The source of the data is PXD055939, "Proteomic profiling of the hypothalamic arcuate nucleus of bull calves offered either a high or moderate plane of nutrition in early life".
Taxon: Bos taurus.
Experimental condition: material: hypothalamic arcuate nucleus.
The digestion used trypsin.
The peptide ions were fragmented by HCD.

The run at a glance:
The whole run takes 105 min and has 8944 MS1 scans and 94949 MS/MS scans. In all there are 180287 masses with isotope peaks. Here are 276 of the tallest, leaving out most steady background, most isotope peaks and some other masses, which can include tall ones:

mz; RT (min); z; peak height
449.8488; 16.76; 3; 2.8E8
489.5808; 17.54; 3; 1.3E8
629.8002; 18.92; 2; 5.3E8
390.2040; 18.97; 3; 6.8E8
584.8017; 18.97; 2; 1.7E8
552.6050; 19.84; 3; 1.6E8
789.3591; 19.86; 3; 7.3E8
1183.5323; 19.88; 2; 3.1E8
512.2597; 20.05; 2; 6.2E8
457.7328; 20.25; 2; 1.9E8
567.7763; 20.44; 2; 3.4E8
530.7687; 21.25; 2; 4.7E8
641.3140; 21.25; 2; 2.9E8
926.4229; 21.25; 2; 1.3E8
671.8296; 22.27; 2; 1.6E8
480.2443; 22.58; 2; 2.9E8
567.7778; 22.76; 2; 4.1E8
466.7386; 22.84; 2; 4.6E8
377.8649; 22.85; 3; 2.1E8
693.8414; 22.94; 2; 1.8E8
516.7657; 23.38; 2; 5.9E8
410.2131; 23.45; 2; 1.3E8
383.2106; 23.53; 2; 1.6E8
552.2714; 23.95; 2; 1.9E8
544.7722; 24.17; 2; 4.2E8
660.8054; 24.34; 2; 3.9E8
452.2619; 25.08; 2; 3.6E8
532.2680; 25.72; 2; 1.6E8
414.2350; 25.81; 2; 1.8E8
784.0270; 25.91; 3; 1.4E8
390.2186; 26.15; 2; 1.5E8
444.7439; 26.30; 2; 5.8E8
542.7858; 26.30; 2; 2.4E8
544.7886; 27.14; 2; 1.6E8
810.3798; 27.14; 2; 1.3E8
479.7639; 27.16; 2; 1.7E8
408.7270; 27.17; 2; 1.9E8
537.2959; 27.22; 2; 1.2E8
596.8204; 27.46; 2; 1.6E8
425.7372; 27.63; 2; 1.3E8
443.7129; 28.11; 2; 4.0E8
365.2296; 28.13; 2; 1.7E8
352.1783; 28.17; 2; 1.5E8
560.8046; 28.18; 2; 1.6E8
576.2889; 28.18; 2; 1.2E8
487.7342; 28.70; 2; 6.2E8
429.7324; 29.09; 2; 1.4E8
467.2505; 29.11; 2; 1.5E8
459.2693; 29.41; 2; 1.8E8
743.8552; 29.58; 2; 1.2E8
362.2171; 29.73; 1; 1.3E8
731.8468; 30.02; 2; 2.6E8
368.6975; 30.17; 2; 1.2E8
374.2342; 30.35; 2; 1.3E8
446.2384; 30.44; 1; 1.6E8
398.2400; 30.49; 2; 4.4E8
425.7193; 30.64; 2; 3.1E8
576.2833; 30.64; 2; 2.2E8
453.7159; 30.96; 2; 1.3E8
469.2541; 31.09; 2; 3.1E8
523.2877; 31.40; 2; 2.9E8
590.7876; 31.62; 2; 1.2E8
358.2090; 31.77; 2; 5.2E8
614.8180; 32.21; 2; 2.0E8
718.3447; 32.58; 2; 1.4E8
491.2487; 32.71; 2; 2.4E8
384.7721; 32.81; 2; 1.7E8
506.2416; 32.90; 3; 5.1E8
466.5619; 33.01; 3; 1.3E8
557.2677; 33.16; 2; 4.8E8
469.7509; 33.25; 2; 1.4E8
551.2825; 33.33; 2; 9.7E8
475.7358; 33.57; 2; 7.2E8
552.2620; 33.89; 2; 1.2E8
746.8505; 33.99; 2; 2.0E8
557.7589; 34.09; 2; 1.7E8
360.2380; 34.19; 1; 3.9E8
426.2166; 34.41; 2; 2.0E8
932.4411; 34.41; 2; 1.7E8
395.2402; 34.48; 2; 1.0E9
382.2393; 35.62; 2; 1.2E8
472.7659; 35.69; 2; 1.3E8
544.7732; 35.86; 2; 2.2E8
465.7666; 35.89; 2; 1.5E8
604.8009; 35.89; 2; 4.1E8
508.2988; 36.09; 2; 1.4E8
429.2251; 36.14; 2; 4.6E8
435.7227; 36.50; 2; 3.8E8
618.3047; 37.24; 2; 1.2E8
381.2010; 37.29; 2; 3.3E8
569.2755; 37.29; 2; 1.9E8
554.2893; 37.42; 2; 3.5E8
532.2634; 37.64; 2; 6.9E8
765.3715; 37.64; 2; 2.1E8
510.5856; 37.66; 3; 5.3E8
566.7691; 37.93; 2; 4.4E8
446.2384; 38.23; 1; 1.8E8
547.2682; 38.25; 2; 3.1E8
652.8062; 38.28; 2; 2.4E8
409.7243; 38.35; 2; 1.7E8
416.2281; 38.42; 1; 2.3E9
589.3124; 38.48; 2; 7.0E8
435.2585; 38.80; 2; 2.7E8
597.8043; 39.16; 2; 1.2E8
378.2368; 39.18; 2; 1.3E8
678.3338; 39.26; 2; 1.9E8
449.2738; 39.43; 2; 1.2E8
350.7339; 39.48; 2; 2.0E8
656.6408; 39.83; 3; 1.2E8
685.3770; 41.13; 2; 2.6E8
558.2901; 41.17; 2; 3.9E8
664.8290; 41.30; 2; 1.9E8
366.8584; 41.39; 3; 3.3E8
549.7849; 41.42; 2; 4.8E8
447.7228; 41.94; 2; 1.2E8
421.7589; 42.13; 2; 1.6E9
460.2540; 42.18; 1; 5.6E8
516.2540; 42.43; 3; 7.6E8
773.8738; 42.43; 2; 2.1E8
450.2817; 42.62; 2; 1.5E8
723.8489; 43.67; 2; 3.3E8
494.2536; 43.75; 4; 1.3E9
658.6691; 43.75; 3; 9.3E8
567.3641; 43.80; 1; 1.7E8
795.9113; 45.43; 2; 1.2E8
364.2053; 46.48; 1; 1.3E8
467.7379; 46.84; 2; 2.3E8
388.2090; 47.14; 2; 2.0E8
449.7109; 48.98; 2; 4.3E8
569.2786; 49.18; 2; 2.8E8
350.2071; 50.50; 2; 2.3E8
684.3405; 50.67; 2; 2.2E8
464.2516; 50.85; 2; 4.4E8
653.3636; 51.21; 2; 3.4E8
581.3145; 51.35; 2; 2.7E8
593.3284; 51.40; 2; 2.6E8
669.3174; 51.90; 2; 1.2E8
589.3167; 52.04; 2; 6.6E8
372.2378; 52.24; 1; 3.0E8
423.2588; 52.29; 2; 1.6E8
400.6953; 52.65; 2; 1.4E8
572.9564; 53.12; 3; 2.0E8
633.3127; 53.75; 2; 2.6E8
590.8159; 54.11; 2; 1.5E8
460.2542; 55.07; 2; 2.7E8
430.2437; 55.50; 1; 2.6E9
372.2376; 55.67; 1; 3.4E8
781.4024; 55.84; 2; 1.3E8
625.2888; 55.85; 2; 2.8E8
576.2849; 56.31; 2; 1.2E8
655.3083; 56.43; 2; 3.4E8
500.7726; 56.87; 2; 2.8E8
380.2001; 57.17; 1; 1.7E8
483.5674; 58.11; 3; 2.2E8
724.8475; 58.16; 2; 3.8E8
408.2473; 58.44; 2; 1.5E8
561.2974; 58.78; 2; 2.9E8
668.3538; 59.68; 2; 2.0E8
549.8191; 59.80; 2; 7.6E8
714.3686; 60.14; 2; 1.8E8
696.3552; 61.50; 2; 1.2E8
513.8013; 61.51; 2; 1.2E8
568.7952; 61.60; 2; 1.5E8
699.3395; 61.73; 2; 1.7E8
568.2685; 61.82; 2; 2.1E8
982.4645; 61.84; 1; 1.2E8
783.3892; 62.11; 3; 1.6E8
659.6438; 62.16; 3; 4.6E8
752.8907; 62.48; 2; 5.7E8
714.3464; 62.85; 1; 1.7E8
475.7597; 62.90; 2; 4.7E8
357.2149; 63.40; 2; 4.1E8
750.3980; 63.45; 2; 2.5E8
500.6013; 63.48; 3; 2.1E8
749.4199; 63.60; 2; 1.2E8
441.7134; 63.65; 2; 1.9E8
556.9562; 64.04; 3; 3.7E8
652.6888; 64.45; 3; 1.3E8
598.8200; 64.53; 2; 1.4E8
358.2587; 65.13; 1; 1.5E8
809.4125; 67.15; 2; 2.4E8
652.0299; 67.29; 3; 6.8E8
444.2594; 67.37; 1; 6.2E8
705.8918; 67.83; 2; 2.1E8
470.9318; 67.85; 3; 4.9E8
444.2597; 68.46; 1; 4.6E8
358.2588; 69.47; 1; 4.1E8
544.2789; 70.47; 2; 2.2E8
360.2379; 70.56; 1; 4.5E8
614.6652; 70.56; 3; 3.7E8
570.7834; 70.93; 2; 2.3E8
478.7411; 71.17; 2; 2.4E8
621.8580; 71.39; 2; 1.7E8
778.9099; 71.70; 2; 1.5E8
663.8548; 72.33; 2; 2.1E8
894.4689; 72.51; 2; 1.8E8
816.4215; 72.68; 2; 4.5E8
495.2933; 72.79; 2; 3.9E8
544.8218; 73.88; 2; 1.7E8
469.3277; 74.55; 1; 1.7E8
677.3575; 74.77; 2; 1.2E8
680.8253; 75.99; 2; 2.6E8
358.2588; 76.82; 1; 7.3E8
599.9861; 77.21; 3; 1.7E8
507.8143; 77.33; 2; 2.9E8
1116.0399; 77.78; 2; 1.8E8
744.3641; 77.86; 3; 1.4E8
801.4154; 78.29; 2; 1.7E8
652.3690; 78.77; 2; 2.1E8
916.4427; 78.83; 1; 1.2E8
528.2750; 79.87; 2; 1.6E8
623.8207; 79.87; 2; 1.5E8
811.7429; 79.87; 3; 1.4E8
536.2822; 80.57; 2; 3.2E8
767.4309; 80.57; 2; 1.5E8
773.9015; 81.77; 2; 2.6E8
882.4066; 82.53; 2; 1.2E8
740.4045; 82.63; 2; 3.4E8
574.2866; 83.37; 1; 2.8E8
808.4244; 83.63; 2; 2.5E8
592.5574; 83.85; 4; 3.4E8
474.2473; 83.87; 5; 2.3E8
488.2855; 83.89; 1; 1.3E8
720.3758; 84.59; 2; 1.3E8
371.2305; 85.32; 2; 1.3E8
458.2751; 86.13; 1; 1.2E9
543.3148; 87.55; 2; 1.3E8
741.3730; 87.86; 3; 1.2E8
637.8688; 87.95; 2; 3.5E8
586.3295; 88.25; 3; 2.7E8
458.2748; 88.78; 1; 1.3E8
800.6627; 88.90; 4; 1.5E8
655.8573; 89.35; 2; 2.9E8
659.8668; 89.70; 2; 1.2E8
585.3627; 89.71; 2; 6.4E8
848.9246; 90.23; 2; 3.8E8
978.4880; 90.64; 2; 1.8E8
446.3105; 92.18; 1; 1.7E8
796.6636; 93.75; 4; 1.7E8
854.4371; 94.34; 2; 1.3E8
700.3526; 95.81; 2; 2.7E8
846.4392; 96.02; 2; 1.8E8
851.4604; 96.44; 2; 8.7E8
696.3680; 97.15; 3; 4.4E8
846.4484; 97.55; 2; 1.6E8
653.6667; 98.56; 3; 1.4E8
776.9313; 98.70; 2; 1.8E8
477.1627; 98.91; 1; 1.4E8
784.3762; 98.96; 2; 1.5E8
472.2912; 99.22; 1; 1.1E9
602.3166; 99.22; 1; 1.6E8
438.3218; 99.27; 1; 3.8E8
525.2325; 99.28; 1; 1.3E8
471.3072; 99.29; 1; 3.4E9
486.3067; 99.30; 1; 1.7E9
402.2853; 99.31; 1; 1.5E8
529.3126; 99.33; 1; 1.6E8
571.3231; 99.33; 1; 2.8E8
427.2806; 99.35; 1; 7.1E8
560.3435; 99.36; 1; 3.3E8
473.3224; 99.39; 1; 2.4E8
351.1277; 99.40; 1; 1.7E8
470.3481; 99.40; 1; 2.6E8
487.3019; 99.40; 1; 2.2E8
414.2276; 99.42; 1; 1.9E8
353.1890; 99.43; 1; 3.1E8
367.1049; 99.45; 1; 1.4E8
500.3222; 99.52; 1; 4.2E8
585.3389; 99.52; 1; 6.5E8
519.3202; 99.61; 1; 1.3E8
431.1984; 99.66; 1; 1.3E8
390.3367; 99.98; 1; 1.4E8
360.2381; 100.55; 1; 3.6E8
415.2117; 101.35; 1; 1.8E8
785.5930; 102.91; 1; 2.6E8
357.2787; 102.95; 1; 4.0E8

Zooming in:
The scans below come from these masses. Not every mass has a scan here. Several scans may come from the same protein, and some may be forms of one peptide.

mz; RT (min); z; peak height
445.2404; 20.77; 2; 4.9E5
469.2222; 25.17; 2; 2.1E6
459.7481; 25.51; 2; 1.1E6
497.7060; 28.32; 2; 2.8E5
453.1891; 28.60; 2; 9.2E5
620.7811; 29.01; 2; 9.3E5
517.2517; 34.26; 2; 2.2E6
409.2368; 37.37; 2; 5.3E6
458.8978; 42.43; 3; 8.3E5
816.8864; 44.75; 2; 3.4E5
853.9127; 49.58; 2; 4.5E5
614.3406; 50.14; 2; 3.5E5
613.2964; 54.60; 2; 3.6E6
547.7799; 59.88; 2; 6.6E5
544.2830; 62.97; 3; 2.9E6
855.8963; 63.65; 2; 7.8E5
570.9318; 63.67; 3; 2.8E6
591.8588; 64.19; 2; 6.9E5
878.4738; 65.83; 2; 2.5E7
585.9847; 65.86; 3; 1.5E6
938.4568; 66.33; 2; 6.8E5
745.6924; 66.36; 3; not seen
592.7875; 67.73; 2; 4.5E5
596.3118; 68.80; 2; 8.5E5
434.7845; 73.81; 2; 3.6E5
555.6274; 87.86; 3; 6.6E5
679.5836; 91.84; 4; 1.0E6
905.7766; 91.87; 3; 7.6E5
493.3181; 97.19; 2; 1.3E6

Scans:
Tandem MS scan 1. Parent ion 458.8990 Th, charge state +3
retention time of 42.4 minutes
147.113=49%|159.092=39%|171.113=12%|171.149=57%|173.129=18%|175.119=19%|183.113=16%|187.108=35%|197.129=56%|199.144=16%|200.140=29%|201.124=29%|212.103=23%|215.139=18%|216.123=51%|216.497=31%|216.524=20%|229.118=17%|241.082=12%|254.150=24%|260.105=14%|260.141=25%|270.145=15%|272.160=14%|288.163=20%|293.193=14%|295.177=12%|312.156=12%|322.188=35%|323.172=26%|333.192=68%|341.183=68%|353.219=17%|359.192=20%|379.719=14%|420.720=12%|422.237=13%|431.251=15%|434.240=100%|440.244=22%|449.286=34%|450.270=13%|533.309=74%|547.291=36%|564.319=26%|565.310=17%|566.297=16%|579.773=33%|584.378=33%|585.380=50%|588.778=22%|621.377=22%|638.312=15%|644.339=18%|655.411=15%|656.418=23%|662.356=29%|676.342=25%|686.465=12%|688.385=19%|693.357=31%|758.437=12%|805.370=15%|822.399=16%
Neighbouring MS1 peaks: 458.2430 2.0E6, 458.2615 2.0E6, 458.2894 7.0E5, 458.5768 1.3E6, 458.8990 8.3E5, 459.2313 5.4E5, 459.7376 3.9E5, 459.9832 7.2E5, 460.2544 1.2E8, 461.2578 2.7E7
ID: VVEEC[Carbamidomethyl]HFTVVR (prob. 0.90)
What each peak is: a2+ (171.15) | y1+ (175.12) | b2+ (199.14) | y6++ (379.72) | y9-H2O++ (579.77) | y9++ (588.78) | y5+ (621.38) | y10++ (638.31) | y6+ (758.44)

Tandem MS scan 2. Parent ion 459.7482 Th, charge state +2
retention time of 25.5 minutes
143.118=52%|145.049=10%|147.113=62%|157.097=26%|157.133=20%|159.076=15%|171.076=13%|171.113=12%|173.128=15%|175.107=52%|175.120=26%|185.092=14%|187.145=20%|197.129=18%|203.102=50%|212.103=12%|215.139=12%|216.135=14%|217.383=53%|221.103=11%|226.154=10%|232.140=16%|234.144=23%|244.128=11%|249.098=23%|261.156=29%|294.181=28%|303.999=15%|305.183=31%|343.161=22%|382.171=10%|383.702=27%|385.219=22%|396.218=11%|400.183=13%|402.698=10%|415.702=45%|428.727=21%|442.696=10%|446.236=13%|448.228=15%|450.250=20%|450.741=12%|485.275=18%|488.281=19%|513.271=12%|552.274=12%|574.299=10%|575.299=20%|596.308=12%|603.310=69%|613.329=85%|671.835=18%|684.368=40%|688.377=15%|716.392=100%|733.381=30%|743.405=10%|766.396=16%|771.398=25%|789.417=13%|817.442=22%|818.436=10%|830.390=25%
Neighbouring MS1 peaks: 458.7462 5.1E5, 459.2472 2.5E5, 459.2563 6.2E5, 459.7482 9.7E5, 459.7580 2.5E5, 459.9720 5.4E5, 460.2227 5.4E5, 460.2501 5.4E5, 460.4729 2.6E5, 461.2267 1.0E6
ID: TTIDNLNK (prob. 0.99)
What each peak is: y1+ (147.11) | a2+ (175.11) | b2-H2O+ (185.09) | b2+ (203.10) | y2-NH3+ (244.13) | y2+ (261.16) | internal-IDN (343.16) | parent-H2O++ (450.74) | y4+ (488.28) | y5+ (603.31) | y6+ (716.39) | y7+ (817.44)

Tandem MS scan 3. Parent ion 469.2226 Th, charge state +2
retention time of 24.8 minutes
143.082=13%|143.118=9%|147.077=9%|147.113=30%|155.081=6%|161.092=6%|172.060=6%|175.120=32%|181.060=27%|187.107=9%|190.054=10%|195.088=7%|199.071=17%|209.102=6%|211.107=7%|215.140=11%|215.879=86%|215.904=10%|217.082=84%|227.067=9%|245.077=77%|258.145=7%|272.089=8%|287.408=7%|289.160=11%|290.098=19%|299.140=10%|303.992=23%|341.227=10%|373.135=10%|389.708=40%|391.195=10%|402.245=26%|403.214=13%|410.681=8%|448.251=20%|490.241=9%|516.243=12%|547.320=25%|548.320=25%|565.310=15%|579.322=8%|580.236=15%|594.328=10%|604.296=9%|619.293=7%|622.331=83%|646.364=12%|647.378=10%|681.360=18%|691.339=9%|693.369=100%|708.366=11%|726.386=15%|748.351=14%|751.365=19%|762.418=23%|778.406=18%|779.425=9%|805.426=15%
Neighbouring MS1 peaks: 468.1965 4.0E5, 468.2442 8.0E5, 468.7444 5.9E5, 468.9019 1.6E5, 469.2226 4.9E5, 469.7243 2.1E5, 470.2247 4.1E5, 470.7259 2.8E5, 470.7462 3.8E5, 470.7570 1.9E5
ID: DEAGYINR (prob. 0.99)
What each peak is: y1+ (175.12) | a2+ (217.08) | b2-H2O+ (227.07) | b2+ (245.08) | y2+ (289.16) | b4+ (373.14) | internal-YIN (391.20) | y3+ (402.25) | y4+ (565.31) | y5+ (622.33) | y6+ (693.37)

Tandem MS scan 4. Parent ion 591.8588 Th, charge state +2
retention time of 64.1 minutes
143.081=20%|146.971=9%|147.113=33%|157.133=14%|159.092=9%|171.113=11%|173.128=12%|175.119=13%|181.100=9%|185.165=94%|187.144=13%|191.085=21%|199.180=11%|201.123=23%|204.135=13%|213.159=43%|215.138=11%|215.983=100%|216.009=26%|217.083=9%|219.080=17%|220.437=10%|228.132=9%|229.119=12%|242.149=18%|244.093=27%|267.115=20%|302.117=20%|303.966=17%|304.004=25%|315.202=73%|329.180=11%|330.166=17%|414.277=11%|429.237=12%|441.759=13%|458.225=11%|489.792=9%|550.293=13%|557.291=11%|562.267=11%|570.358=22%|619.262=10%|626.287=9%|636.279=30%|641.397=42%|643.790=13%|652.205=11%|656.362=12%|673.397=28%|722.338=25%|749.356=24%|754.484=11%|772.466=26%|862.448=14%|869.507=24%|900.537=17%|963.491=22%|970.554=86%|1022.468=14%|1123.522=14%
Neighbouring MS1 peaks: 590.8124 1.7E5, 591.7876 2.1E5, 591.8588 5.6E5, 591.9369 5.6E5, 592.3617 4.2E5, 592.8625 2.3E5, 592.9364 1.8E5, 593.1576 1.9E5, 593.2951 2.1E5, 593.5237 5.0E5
ID: VITDIAGVVPAK (prob. 0.99)
What each peak is: y1+ (147.11) | a2+ (185.17) | y2-NH3+ (201.12) | b2+ (213.16) | internal-AGV (228.13) | internal-IAG (242.15) | y3+ (315.20) | internal-ITD (330.17) | b4+ (429.24) | y6+ (570.36) | y7+ (641.40) | y8+ (754.48) | y9+ (869.51) | y10+ (970.55)

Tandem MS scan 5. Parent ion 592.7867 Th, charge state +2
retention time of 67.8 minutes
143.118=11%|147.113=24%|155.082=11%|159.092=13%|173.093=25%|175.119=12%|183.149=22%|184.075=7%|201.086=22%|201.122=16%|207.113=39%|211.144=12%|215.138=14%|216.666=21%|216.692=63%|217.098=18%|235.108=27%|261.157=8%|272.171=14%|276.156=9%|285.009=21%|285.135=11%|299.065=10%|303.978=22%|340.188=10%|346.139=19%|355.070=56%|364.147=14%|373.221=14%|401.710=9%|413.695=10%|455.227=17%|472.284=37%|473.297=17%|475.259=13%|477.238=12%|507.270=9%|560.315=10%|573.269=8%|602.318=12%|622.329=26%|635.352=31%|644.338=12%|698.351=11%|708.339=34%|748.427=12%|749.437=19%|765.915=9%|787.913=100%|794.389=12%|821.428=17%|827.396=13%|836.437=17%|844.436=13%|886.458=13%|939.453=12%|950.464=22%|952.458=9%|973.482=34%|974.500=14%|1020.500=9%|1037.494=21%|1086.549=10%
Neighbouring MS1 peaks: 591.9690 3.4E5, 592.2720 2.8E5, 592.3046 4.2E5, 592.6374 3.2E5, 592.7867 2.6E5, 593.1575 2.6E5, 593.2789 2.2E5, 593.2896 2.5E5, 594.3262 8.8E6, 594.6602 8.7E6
ID: FSELWM[Oxidation]VEK (prob. 0.99)
What each peak is: y1+ (147.11) | imm(W) (159.09) | a2+ (207.11) | b2-H2O+ (217.10) | b2+ (235.11) | y2+ (276.16) | b3-H2O+ (346.14) | b3+ (364.15) | b4+ (477.24) | y5-CH4SO+ (644.34) | y5+ (708.34) | y6+ (821.43) | y7+ (950.46) | y8+ (1037.49)

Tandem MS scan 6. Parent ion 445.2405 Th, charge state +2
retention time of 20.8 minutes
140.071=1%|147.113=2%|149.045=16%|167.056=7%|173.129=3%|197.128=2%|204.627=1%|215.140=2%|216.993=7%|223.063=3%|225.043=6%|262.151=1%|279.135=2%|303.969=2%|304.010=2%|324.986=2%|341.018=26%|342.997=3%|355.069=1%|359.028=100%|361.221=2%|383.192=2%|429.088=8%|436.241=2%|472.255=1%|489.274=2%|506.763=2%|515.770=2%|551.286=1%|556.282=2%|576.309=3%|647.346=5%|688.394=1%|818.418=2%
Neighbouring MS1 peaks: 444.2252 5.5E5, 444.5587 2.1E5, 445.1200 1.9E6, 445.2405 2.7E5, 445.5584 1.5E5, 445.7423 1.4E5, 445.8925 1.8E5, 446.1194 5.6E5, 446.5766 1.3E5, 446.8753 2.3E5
ID: ELASQVSR (prob. 0.90)
What each peak is: a2+ (215.14) | y2+ (262.15) | y3+ (361.22) | b4-H2O+ (383.19) | parent-H2O++ (436.24) | y4-NH3+ (472.26) | y4+ (489.27) | y5+ (576.31) | y6+ (647.35)

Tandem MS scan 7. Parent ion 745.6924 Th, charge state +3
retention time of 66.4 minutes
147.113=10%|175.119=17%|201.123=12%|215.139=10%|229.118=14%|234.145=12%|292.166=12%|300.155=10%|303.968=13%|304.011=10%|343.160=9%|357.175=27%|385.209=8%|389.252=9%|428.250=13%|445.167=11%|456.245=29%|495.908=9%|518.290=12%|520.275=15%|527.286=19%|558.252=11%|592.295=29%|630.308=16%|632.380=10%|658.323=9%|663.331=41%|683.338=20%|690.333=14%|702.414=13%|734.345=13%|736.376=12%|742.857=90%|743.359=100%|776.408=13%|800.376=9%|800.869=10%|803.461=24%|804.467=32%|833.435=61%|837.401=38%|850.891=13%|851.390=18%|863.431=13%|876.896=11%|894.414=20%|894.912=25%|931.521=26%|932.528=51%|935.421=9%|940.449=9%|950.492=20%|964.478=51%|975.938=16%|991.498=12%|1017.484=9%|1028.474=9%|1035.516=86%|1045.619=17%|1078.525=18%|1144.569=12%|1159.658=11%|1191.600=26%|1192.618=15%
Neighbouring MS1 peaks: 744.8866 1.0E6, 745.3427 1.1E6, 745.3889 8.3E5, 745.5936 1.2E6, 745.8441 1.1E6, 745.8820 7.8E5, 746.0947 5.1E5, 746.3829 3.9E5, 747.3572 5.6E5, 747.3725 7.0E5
ID: unidentified
A peptide near this m/z would explain some peaks: ADIGVAMGIAGSDVSK (2+), giving y1+ (147.11) | y2+ (234.15) | b3+ (300.16) | b4+ (357.18) | b5+ (456.25) | b6+ (527.29) | y6+ (592.30) | b7+ (658.32) | y7+ (663.33) | y9+ (833.44) | y10+ (964.48) | y11+ (1035.52) | y13+ (1191.60)

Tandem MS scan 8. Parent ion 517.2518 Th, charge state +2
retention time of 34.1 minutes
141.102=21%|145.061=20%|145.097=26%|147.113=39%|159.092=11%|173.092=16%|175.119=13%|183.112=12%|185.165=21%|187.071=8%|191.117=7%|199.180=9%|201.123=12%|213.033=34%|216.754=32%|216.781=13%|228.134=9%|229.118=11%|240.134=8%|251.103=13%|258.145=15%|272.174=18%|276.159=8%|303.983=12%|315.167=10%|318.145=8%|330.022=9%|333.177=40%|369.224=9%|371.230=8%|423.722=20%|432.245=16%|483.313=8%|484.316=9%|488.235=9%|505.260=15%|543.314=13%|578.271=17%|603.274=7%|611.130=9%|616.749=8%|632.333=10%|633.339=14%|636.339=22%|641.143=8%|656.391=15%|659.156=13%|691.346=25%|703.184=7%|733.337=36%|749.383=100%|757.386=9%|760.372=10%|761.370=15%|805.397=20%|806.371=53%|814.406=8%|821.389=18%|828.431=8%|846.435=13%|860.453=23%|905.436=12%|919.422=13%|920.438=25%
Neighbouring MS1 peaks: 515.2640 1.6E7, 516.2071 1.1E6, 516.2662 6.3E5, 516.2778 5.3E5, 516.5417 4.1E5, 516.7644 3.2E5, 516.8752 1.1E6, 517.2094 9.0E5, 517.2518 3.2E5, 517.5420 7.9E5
ID: GAVDWTQEK (prob. 0.99)
What each peak is: y1+ (147.11) | imm(W) (159.09) | b3+ (228.13) | y2-H2O+ (258.15) | y2+ (276.16) | y4-NH3+ (488.24) | y4+ (505.26) | y5+ (691.35) | y6+ (806.37) | y7+ (905.44)

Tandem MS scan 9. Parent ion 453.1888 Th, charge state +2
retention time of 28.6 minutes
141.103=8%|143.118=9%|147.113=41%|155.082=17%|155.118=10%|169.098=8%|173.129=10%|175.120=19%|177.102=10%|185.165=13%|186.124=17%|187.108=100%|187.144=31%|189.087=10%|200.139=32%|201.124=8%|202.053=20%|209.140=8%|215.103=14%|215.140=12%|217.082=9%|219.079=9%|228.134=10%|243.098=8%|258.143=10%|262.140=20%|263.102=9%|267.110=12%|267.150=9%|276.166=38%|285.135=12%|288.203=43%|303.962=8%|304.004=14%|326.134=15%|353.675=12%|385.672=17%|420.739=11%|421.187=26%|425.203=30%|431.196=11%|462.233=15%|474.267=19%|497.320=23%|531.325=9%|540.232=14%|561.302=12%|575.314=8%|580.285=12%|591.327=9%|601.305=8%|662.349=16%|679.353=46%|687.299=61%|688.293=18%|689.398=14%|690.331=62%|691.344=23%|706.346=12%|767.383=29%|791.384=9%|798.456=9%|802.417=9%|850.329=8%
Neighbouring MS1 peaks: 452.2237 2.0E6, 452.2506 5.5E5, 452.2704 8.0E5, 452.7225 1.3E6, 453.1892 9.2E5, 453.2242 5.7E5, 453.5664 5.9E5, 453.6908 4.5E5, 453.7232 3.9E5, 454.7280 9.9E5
ID: AM[Oxidation]FDYDK (prob. 0.90)
What each peak is: y1+ (147.11) | b2-CH4SO+ (155.08) | b2+ (219.08) | y2+ (262.14) | parent-CH4SO++ (421.19) | y3+ (425.20) | y4+ (540.23) | y5+ (687.30)

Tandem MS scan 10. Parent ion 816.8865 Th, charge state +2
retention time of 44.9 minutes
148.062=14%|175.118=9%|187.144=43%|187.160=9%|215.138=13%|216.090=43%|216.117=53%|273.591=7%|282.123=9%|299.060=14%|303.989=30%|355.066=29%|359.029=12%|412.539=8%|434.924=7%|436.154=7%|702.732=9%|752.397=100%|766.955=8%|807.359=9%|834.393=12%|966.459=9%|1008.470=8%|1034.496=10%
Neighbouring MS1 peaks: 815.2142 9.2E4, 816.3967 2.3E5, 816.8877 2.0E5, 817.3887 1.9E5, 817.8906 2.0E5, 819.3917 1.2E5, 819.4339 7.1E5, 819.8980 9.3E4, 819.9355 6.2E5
ID: unassigned

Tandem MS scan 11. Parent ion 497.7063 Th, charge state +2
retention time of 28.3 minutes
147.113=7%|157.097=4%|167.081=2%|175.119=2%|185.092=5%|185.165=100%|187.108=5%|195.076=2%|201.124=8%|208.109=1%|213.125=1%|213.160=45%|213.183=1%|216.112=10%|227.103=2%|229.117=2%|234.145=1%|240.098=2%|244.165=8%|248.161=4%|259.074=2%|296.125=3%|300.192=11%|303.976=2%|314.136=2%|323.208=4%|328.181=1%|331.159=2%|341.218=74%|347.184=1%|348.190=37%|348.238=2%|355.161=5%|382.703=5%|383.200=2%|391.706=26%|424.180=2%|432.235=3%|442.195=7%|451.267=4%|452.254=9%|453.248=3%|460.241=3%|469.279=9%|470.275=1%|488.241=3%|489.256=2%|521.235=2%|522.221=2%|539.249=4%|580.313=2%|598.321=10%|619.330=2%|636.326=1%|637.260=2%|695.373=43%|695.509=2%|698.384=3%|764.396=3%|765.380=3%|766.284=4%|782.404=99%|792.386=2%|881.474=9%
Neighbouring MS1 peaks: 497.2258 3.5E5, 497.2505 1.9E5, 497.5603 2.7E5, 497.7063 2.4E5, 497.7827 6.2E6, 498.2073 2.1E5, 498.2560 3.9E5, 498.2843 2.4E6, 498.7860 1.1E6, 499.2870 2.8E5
ID: DLEDDEMK (prob. 0.90)
What each peak is: y1+ (147.11) | a2+ (201.12) | b2+ (229.12) | y4+ (522.22) | y6+ (766.28)
Probable co-eluting peptide: LVSPEQPPK (2+), giving b2+ (213.16) | y2+ (244.17) | b3+ (300.19) | y3+ (341.22) | y4+ (469.28) | y5+ (598.32) | y6+ (695.37) | y7+ (782.40) | y8+ (881.47)

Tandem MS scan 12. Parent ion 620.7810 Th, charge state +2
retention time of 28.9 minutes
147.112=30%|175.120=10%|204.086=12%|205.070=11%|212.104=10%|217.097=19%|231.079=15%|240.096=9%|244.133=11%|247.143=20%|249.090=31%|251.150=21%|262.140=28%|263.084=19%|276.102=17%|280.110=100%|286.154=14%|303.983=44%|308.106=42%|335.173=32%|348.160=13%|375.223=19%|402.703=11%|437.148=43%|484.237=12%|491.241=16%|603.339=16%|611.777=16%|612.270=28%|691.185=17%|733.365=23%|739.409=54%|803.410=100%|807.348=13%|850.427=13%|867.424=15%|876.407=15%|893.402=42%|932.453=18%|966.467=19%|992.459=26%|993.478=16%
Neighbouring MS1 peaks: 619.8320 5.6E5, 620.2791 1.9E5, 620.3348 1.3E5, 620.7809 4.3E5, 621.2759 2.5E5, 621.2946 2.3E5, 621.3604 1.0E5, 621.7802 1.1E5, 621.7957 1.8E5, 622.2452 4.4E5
ID: M[Oxidation]TVC[Carbamidomethyl]LETENK (prob. 0.99)
What each peak is: y1+ (147.11) | b2-H2O+ (231.08) | y2-NH3+ (244.13) | b2+ (249.09) | b3+ (348.16) | y4+ (491.24) | parent-H2O++ (611.78) | parent-NH3++ (612.27) | y6+ (733.37) | y7+ (893.40) | y8+ (992.46)

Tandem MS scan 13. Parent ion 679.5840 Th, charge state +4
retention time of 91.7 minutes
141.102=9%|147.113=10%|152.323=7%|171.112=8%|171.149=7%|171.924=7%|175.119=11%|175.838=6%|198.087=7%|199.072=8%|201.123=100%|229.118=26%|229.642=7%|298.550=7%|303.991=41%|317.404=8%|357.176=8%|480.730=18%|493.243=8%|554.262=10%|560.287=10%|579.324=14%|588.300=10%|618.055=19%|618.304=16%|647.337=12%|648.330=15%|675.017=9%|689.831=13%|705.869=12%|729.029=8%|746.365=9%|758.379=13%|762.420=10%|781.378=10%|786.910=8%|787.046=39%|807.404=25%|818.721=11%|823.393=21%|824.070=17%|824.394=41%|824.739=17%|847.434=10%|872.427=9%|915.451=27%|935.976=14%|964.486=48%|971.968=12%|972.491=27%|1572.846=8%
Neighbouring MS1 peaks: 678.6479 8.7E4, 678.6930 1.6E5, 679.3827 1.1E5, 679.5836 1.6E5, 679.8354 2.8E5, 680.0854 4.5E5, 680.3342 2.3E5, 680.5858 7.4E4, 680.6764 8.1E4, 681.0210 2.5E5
ID: DLQSSNQLSNHIASLFHEDQIYR (prob. 0.99)
What each peak is: y1+ (175.12) | a2+ (201.12) | b2+ (229.12) | b3+ (357.18) | y7++ (480.73) | y8++ (554.26) | y4+ (579.32) | y16+++ (648.33) | y18+++ (729.03) | y20+++ (787.05) | y6+ (823.39) | y15++ (915.45)

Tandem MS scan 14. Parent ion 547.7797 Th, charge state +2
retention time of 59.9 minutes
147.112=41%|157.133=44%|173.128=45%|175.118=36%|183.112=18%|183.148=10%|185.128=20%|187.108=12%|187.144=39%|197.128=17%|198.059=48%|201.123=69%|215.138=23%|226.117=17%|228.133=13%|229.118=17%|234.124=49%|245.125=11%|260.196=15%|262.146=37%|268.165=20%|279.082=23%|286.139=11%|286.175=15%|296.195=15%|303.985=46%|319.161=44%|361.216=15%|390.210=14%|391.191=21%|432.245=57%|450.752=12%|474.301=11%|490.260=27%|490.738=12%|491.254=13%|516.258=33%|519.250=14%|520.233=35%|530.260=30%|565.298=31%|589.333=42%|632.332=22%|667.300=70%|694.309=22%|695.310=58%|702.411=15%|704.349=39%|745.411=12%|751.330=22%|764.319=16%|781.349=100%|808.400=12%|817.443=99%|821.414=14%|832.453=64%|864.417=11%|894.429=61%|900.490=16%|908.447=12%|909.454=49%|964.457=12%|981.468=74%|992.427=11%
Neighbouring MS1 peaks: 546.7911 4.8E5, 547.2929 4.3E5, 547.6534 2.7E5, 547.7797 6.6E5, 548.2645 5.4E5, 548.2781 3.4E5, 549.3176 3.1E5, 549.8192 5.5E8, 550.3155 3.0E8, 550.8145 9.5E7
ID: LSLNFEESR (prob. 0.99)
What each peak is: a2+ (173.13) | y1+ (175.12) | b2-H2O+ (183.11) | b2+ (201.12) | y2-NH3+ (245.13) | y2+ (262.15) | b3-H2O+ (296.20) | y3+ (391.19) | y4+ (520.23) | y5+ (667.30) | b6+ (704.35) | y6-NH3+ (764.32) | y6+ (781.35) | y7+ (894.43) | y8+ (981.47)

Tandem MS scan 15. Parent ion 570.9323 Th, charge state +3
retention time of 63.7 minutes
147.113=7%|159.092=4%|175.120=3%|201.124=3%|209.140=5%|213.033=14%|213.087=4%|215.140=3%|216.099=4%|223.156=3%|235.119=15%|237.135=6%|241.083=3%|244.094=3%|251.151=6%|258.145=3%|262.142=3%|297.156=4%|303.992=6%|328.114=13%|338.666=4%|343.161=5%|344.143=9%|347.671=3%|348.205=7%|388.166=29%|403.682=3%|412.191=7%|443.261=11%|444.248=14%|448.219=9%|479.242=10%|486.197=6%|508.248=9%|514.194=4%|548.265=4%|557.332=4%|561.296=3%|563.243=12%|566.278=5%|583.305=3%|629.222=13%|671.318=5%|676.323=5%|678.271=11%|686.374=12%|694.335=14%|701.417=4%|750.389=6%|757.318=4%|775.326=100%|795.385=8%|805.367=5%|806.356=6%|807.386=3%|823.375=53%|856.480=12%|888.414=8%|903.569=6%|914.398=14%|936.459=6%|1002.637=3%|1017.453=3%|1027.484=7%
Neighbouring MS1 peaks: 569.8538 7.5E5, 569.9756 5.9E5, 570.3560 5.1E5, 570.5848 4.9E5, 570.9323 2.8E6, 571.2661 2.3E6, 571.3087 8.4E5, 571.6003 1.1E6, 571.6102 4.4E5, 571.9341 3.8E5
ID: PHLMSQELPDDWDK (prob. 0.90)
What each peak is: y1+ (147.11) | imm(W) (159.09) | internal-PD (213.09) | y3-NH3++ (216.10) | internal-HL-CO (223.16) | b2+ (235.12) | internal-HL (251.15) | y2+ (262.14) | internal-PDD (328.11) | b6-H2O++ (338.67) | b6++ (347.67) | b3+ (348.21) | y6++ (388.17) | b7-NH3++ (403.68) | b7++ (412.19) | y3+ (448.22) | b4+ (479.24) | b9-H2O++ (508.25) | internal-PDDW (514.19) | b5-H2O+ (548.27) | y4+ (563.24) | b5+ (566.28) | internal-PDDWD (629.22) | b6-H2O+ (676.32) | y5+ (678.27) | b6+ (694.34) | y6-H2O+ (757.32) | y6+ (775.33) | a7+ (795.39) | b7-H2O+ (805.37) | b7-NH3+ (806.36) | b7+ (823.38) | y7+ (888.41) | b8+ (936.46) | y8+ (1017.45)

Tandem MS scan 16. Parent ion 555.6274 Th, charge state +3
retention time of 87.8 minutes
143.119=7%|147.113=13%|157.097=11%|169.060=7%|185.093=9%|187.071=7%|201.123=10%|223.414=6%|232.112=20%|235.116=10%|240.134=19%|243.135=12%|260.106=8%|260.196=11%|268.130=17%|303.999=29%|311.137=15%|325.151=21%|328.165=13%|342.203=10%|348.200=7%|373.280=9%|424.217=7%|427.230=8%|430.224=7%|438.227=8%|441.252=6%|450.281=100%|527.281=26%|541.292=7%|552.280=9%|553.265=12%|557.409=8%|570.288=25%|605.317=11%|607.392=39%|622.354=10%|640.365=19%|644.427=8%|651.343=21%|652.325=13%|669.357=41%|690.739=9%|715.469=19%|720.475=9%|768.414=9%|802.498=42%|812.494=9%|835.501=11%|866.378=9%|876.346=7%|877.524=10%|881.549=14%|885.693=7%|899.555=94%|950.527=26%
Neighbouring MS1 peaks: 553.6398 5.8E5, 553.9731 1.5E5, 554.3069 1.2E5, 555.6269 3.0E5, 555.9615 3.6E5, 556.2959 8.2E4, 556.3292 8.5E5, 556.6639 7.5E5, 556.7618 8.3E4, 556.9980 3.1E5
ID: EGVGLC[Carbamidomethyl]VDDIPHILK (prob. 0.99)
What each peak is: y1+ (147.11) | b2-H2O+ (169.06) | b2+ (187.07) | y2+ (260.20) | b3-H2O+ (268.13) | b4-H2O+ (325.15) | internal-IPH (348.20) | y3+ (373.28) | y10++ (605.32) | y5+ (607.39) | y6+ (720.48) | y14++ (768.41) | y7+ (835.50) | y8+ (950.53)
Probable co-eluting peptide: QAQIEVVPSASALIIK (3+), giving b5+ (570.29) | b6+ (669.36) | y7+ (715.47) | y8+ (802.50) | y9+ (899.56)

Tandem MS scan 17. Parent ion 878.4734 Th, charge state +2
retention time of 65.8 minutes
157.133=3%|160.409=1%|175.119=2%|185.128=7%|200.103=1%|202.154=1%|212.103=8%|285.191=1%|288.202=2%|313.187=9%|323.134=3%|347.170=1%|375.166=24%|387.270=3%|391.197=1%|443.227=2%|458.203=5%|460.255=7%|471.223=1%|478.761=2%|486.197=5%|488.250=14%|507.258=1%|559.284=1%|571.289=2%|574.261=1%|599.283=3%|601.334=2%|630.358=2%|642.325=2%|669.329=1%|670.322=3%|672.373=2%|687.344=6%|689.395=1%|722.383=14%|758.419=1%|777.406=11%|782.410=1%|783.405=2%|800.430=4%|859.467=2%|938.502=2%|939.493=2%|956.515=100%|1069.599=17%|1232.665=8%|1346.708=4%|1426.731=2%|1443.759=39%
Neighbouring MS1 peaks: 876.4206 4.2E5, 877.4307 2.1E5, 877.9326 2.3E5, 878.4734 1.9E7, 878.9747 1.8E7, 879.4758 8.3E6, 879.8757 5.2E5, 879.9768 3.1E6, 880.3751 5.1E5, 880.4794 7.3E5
ID: IAQPNYIPTQQDVLR (prob. 0.99)
What each peak is: a2+ (157.13) | y1+ (175.12) | b2+ (185.13) | internal-AQ (200.10) | internal-PN (212.10) | a3+ (285.19) | y2+ (288.20) | b3+ (313.19) | internal-PNY (375.17) | y3+ (387.27) | internal-NYI (391.20) | internal-QQDV (471.22) | y8++ (478.76) | internal-PNYI (488.25) | b5-NH3+ (507.26) | y5+ (630.36) | b6-H2O+ (669.33) | b6-NH3+ (670.32) | b6+ (687.34) | y12++ (722.38) | y6+ (758.42) | y13-H2O++ (777.41) | b7-NH3+ (783.41) | b7+ (800.43) | y7+ (859.47) | y8-H2O+ (938.50) | y8-NH3+ (939.49) | y8+ (956.52) | y9+ (1069.60) | y10+ (1232.67) | y11+ (1346.71) | y12-NH3+ (1426.73) | y12+ (1443.76)

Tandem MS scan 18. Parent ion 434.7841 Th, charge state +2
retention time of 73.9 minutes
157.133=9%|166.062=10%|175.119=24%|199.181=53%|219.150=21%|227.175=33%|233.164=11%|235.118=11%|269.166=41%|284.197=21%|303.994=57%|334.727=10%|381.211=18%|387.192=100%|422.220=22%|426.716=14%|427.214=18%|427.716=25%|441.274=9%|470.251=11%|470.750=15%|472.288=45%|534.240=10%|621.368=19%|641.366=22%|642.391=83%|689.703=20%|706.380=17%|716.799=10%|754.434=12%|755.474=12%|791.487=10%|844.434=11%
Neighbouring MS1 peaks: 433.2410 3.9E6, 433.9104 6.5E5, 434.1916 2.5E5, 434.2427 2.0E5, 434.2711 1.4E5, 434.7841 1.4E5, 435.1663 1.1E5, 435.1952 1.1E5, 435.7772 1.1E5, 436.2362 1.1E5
ID: ILGIPLSR (prob. 0.85)
What each peak is: y1+ (175.12) | a2+ (199.18) | b2+ (227.18) | b3+ (284.20) | y4+ (472.29) | y6+ (642.39) | y7+ (755.47)

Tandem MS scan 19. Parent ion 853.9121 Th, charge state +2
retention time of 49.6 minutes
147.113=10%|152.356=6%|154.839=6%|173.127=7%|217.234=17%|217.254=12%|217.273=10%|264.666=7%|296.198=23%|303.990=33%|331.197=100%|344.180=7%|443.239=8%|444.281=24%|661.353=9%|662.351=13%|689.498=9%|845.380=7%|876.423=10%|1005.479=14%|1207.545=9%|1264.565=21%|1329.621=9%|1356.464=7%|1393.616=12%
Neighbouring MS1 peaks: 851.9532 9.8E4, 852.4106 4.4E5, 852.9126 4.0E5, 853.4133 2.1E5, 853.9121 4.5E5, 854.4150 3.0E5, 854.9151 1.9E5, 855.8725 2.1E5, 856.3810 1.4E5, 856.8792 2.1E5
ID: VTLEGDSEEM[Oxidation]GVIPSK (prob. 0.90)
What each peak is: y1+ (147.11) | a2+ (173.13) | b3-H2O+ (296.20) | y3+ (331.20) | internal-TLE (344.18) | y4+ (444.28) | y9+ (1005.48) | y11+ (1207.55) | y12+ (1264.57) | y13-CH4SO+ (1329.62) | y13+ (1393.62)

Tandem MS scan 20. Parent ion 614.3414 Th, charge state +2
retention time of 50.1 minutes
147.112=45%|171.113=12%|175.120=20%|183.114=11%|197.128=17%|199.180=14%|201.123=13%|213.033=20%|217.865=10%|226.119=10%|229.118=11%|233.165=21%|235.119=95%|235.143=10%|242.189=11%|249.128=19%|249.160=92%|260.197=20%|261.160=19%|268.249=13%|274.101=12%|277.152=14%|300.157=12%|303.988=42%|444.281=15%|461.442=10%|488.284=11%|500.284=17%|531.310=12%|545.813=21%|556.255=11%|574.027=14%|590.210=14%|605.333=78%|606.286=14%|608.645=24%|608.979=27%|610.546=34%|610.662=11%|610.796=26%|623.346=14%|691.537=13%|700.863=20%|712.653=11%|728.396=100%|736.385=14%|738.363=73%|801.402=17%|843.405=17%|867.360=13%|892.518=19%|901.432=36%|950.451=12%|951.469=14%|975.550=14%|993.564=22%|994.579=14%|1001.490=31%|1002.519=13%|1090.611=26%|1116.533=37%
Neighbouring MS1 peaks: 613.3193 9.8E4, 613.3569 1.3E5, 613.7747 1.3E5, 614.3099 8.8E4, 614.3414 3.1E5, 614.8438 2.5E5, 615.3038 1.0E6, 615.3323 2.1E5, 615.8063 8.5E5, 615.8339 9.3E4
ID: HPTFITSPSLK (prob. 0.99)
What each peak is: y1+ (147.11) | b2+ (235.12) | y2+ (260.20) | y4+ (444.28) | y9-H2O++ (488.28) | y5+ (531.31) | y10++ (545.81) | parent-H2O++ (605.33) | y8+ (892.52) | y9-H2O+ (975.55) | y9+ (993.56) | y10+ (1090.61)

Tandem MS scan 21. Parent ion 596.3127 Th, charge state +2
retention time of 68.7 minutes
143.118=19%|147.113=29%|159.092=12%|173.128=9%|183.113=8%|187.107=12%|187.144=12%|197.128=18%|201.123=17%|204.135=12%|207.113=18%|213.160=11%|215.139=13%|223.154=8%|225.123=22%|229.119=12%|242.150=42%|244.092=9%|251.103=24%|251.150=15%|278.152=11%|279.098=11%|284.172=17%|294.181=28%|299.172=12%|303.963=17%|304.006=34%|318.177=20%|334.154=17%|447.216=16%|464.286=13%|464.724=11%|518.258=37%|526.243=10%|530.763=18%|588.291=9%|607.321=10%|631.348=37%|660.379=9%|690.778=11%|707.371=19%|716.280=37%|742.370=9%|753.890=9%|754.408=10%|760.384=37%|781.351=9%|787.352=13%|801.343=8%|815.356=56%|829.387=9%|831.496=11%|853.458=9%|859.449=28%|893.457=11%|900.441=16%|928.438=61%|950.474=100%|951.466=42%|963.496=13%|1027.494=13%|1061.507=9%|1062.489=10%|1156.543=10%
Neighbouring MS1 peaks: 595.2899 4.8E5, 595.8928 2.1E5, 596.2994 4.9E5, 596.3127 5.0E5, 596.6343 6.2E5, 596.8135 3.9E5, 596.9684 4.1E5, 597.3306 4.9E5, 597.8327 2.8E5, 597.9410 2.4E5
ID: LQGWNEAVFK (prob. 0.99)
What each peak is: y1+ (147.11) | imm(W) (159.09) | b2-NH3+ (225.12) | b2+ (242.15) | y2+ (294.18) | b3+ (299.17) | y4+ (464.29) | y9-H2O++ (530.76) | y6+ (707.37) | y7+ (893.46) | y8+ (950.47) | b9-H2O+ (1027.49) | y9-NH3+ (1061.51)
Probable co-eluting peptide: EERGDEVLVELAENGK (3+), giving y2+ (204.14) | y3+ (318.18) | y5+ (518.26) | b6+ (716.28) | y7+ (760.38) | b7+ (815.36) | y8+ (859.45) | b8+ (928.44) | b10+ (1156.54)

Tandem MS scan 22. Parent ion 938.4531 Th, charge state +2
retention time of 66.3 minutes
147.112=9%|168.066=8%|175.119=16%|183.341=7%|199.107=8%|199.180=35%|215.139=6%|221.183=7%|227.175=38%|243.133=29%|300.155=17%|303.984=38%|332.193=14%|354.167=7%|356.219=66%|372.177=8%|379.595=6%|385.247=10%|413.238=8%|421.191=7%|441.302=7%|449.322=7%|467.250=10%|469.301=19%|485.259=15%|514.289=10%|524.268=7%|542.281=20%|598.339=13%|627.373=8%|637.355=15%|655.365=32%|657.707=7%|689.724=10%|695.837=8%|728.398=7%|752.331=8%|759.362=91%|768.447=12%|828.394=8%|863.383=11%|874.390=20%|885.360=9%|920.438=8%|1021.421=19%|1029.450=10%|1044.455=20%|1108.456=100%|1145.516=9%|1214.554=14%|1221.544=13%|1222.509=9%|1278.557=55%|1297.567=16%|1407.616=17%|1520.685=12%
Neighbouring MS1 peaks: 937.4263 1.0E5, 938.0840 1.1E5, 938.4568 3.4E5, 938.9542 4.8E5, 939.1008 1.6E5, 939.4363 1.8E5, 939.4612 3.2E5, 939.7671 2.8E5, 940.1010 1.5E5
ID: LLELEGISM[Oxidation]DPSNENAK (prob. 0.99)
What each peak is: y1+ (147.11) | a2+ (199.18) | internal-LE-CO (215.14) | b2+ (227.18) | internal-LE (243.13) | internal-LEG (300.16) | y3+ (332.19) | internal-ELE-H2O (354.17) | b3+ (356.22) | internal-ELE (372.18) | internal-LEGI (413.24) | b4+ (469.30) | internal-LELE (485.26) | b5+ (598.34) | a6+ (627.37) | b6-H2O+ (637.36) | b6+ (655.37) | y14-NH3++ (752.33) | y7+ (759.36) | b7+ (768.45) | y8+ (874.39) | y9+ (1021.42) | y10-CH4SO+ (1044.46) | y10+ (1108.46) | y12-CH4SO+ (1214.55) | y11+ (1221.54) | y12+ (1278.56) | y13+ (1407.62) | y14+ (1520.69)

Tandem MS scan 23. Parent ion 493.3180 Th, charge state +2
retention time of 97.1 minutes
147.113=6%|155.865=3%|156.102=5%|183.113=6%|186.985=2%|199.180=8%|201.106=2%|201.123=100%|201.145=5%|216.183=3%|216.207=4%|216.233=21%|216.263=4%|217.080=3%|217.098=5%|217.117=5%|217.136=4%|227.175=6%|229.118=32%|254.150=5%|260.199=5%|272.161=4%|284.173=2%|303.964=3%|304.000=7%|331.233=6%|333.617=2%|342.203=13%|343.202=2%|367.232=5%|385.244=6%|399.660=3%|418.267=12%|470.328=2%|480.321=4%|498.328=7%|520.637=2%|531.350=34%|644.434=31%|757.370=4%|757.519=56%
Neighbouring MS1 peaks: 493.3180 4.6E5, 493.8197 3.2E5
ID: DILILSALK (prob. 0.99)
What each peak is: y1+ (147.11) | internal-IL-CO (199.18) | a2+ (201.12) | internal-IL (227.18) | b2+ (229.12) | internal-LSA-H2O (254.15) | y2+ (260.20) | internal-LSA (272.16) | y3+ (331.23) | b3+ (342.20) | internal-ILSA (385.24) | y4+ (418.27) | y5+ (531.35) | y6+ (644.43) | y7+ (757.52)

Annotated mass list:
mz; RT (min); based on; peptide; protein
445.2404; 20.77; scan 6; ELASQVSR; DDX21
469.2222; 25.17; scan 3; DEAGYINR; IFI44L
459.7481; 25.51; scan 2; TTIDNLNK; QPCT
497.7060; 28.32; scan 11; DLEDDEMK; RIGI
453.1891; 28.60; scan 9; AM[Oxidation]FDYDK; DLG2
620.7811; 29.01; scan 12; M[Oxidation]TVC[Carbamidomethyl]LETENK; BLVRA
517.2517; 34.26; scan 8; GAVDWTQEK; QPCT
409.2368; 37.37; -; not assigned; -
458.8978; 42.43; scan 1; VVEEC[Carbamidomethyl]HFTVVR; RIGI
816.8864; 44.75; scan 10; not assigned; -
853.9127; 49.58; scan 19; VTLEGDSEEM[Oxidation]GVIPSK; DLG2
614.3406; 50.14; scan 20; HPTFITSPSLK; IFI44L
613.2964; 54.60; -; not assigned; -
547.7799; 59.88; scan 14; LSLNFEESR; IFI44L
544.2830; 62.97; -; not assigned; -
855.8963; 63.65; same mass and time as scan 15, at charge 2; PHLMSQELPDDWDK; P4HB
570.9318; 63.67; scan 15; PHLMSQELPDDWDK; P4HB
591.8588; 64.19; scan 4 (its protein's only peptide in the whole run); VITDIAGVVPAK; RFC4 (rests on one peptide)
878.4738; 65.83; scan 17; IAQPNYIPTQQDVLR; GNAI1
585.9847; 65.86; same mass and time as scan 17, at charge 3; IAQPNYIPTQQDVLR; GNAI1
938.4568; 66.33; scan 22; LLELEGISM[Oxidation]DPSNENAK; RIGI
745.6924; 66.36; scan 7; not assigned; -
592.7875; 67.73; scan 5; FSELWM[Oxidation]VEK; RIGI
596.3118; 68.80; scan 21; LQGWNEAVFK; RIGI
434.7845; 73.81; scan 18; ILGIPLSR; IFI44L
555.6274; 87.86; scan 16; EGVGLC[Carbamidomethyl]VDDIPHILK; IFI44L
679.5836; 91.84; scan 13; DLQSSNQLSNHIASLFHEDQIYR; G6PD
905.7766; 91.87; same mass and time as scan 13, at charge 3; DLQSSNQLSNHIASLFHEDQIYR; G6PD
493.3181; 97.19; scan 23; DILILSALK; IFI44L

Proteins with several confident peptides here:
- Scans 1, 5, 11, 21 and 22: 5 peptides of RNA helicase (RIGI, A0ABI0NX25). These scans cover residues 257-265, 274-281, 672-688, 846-855 and 903-913 of its 1017 residues.
- Scans 2 and 8: 2 peptides of Glutaminyl-peptide cyclotransferase (QPCT, Q28120). These scans cover residues 32-40 and 342-349 of its 361 residues.
- Scans 3, 14, 16, 18, 20 and 23: 6 peptides of Interferon-induced protein 44-like (IFI44L, E1BF69). These scans cover residues 123-131, 165-172, 272-286, 305-315, 392-399 and 417-425 of its 441 residues.
- Scans 9 and 19: 2 peptides of Discs large MAGUK scaffold protein 2 (DLG2, A0AAA9SLX5). These scans cover residues 657-663 and 698-713 of its 966 residues.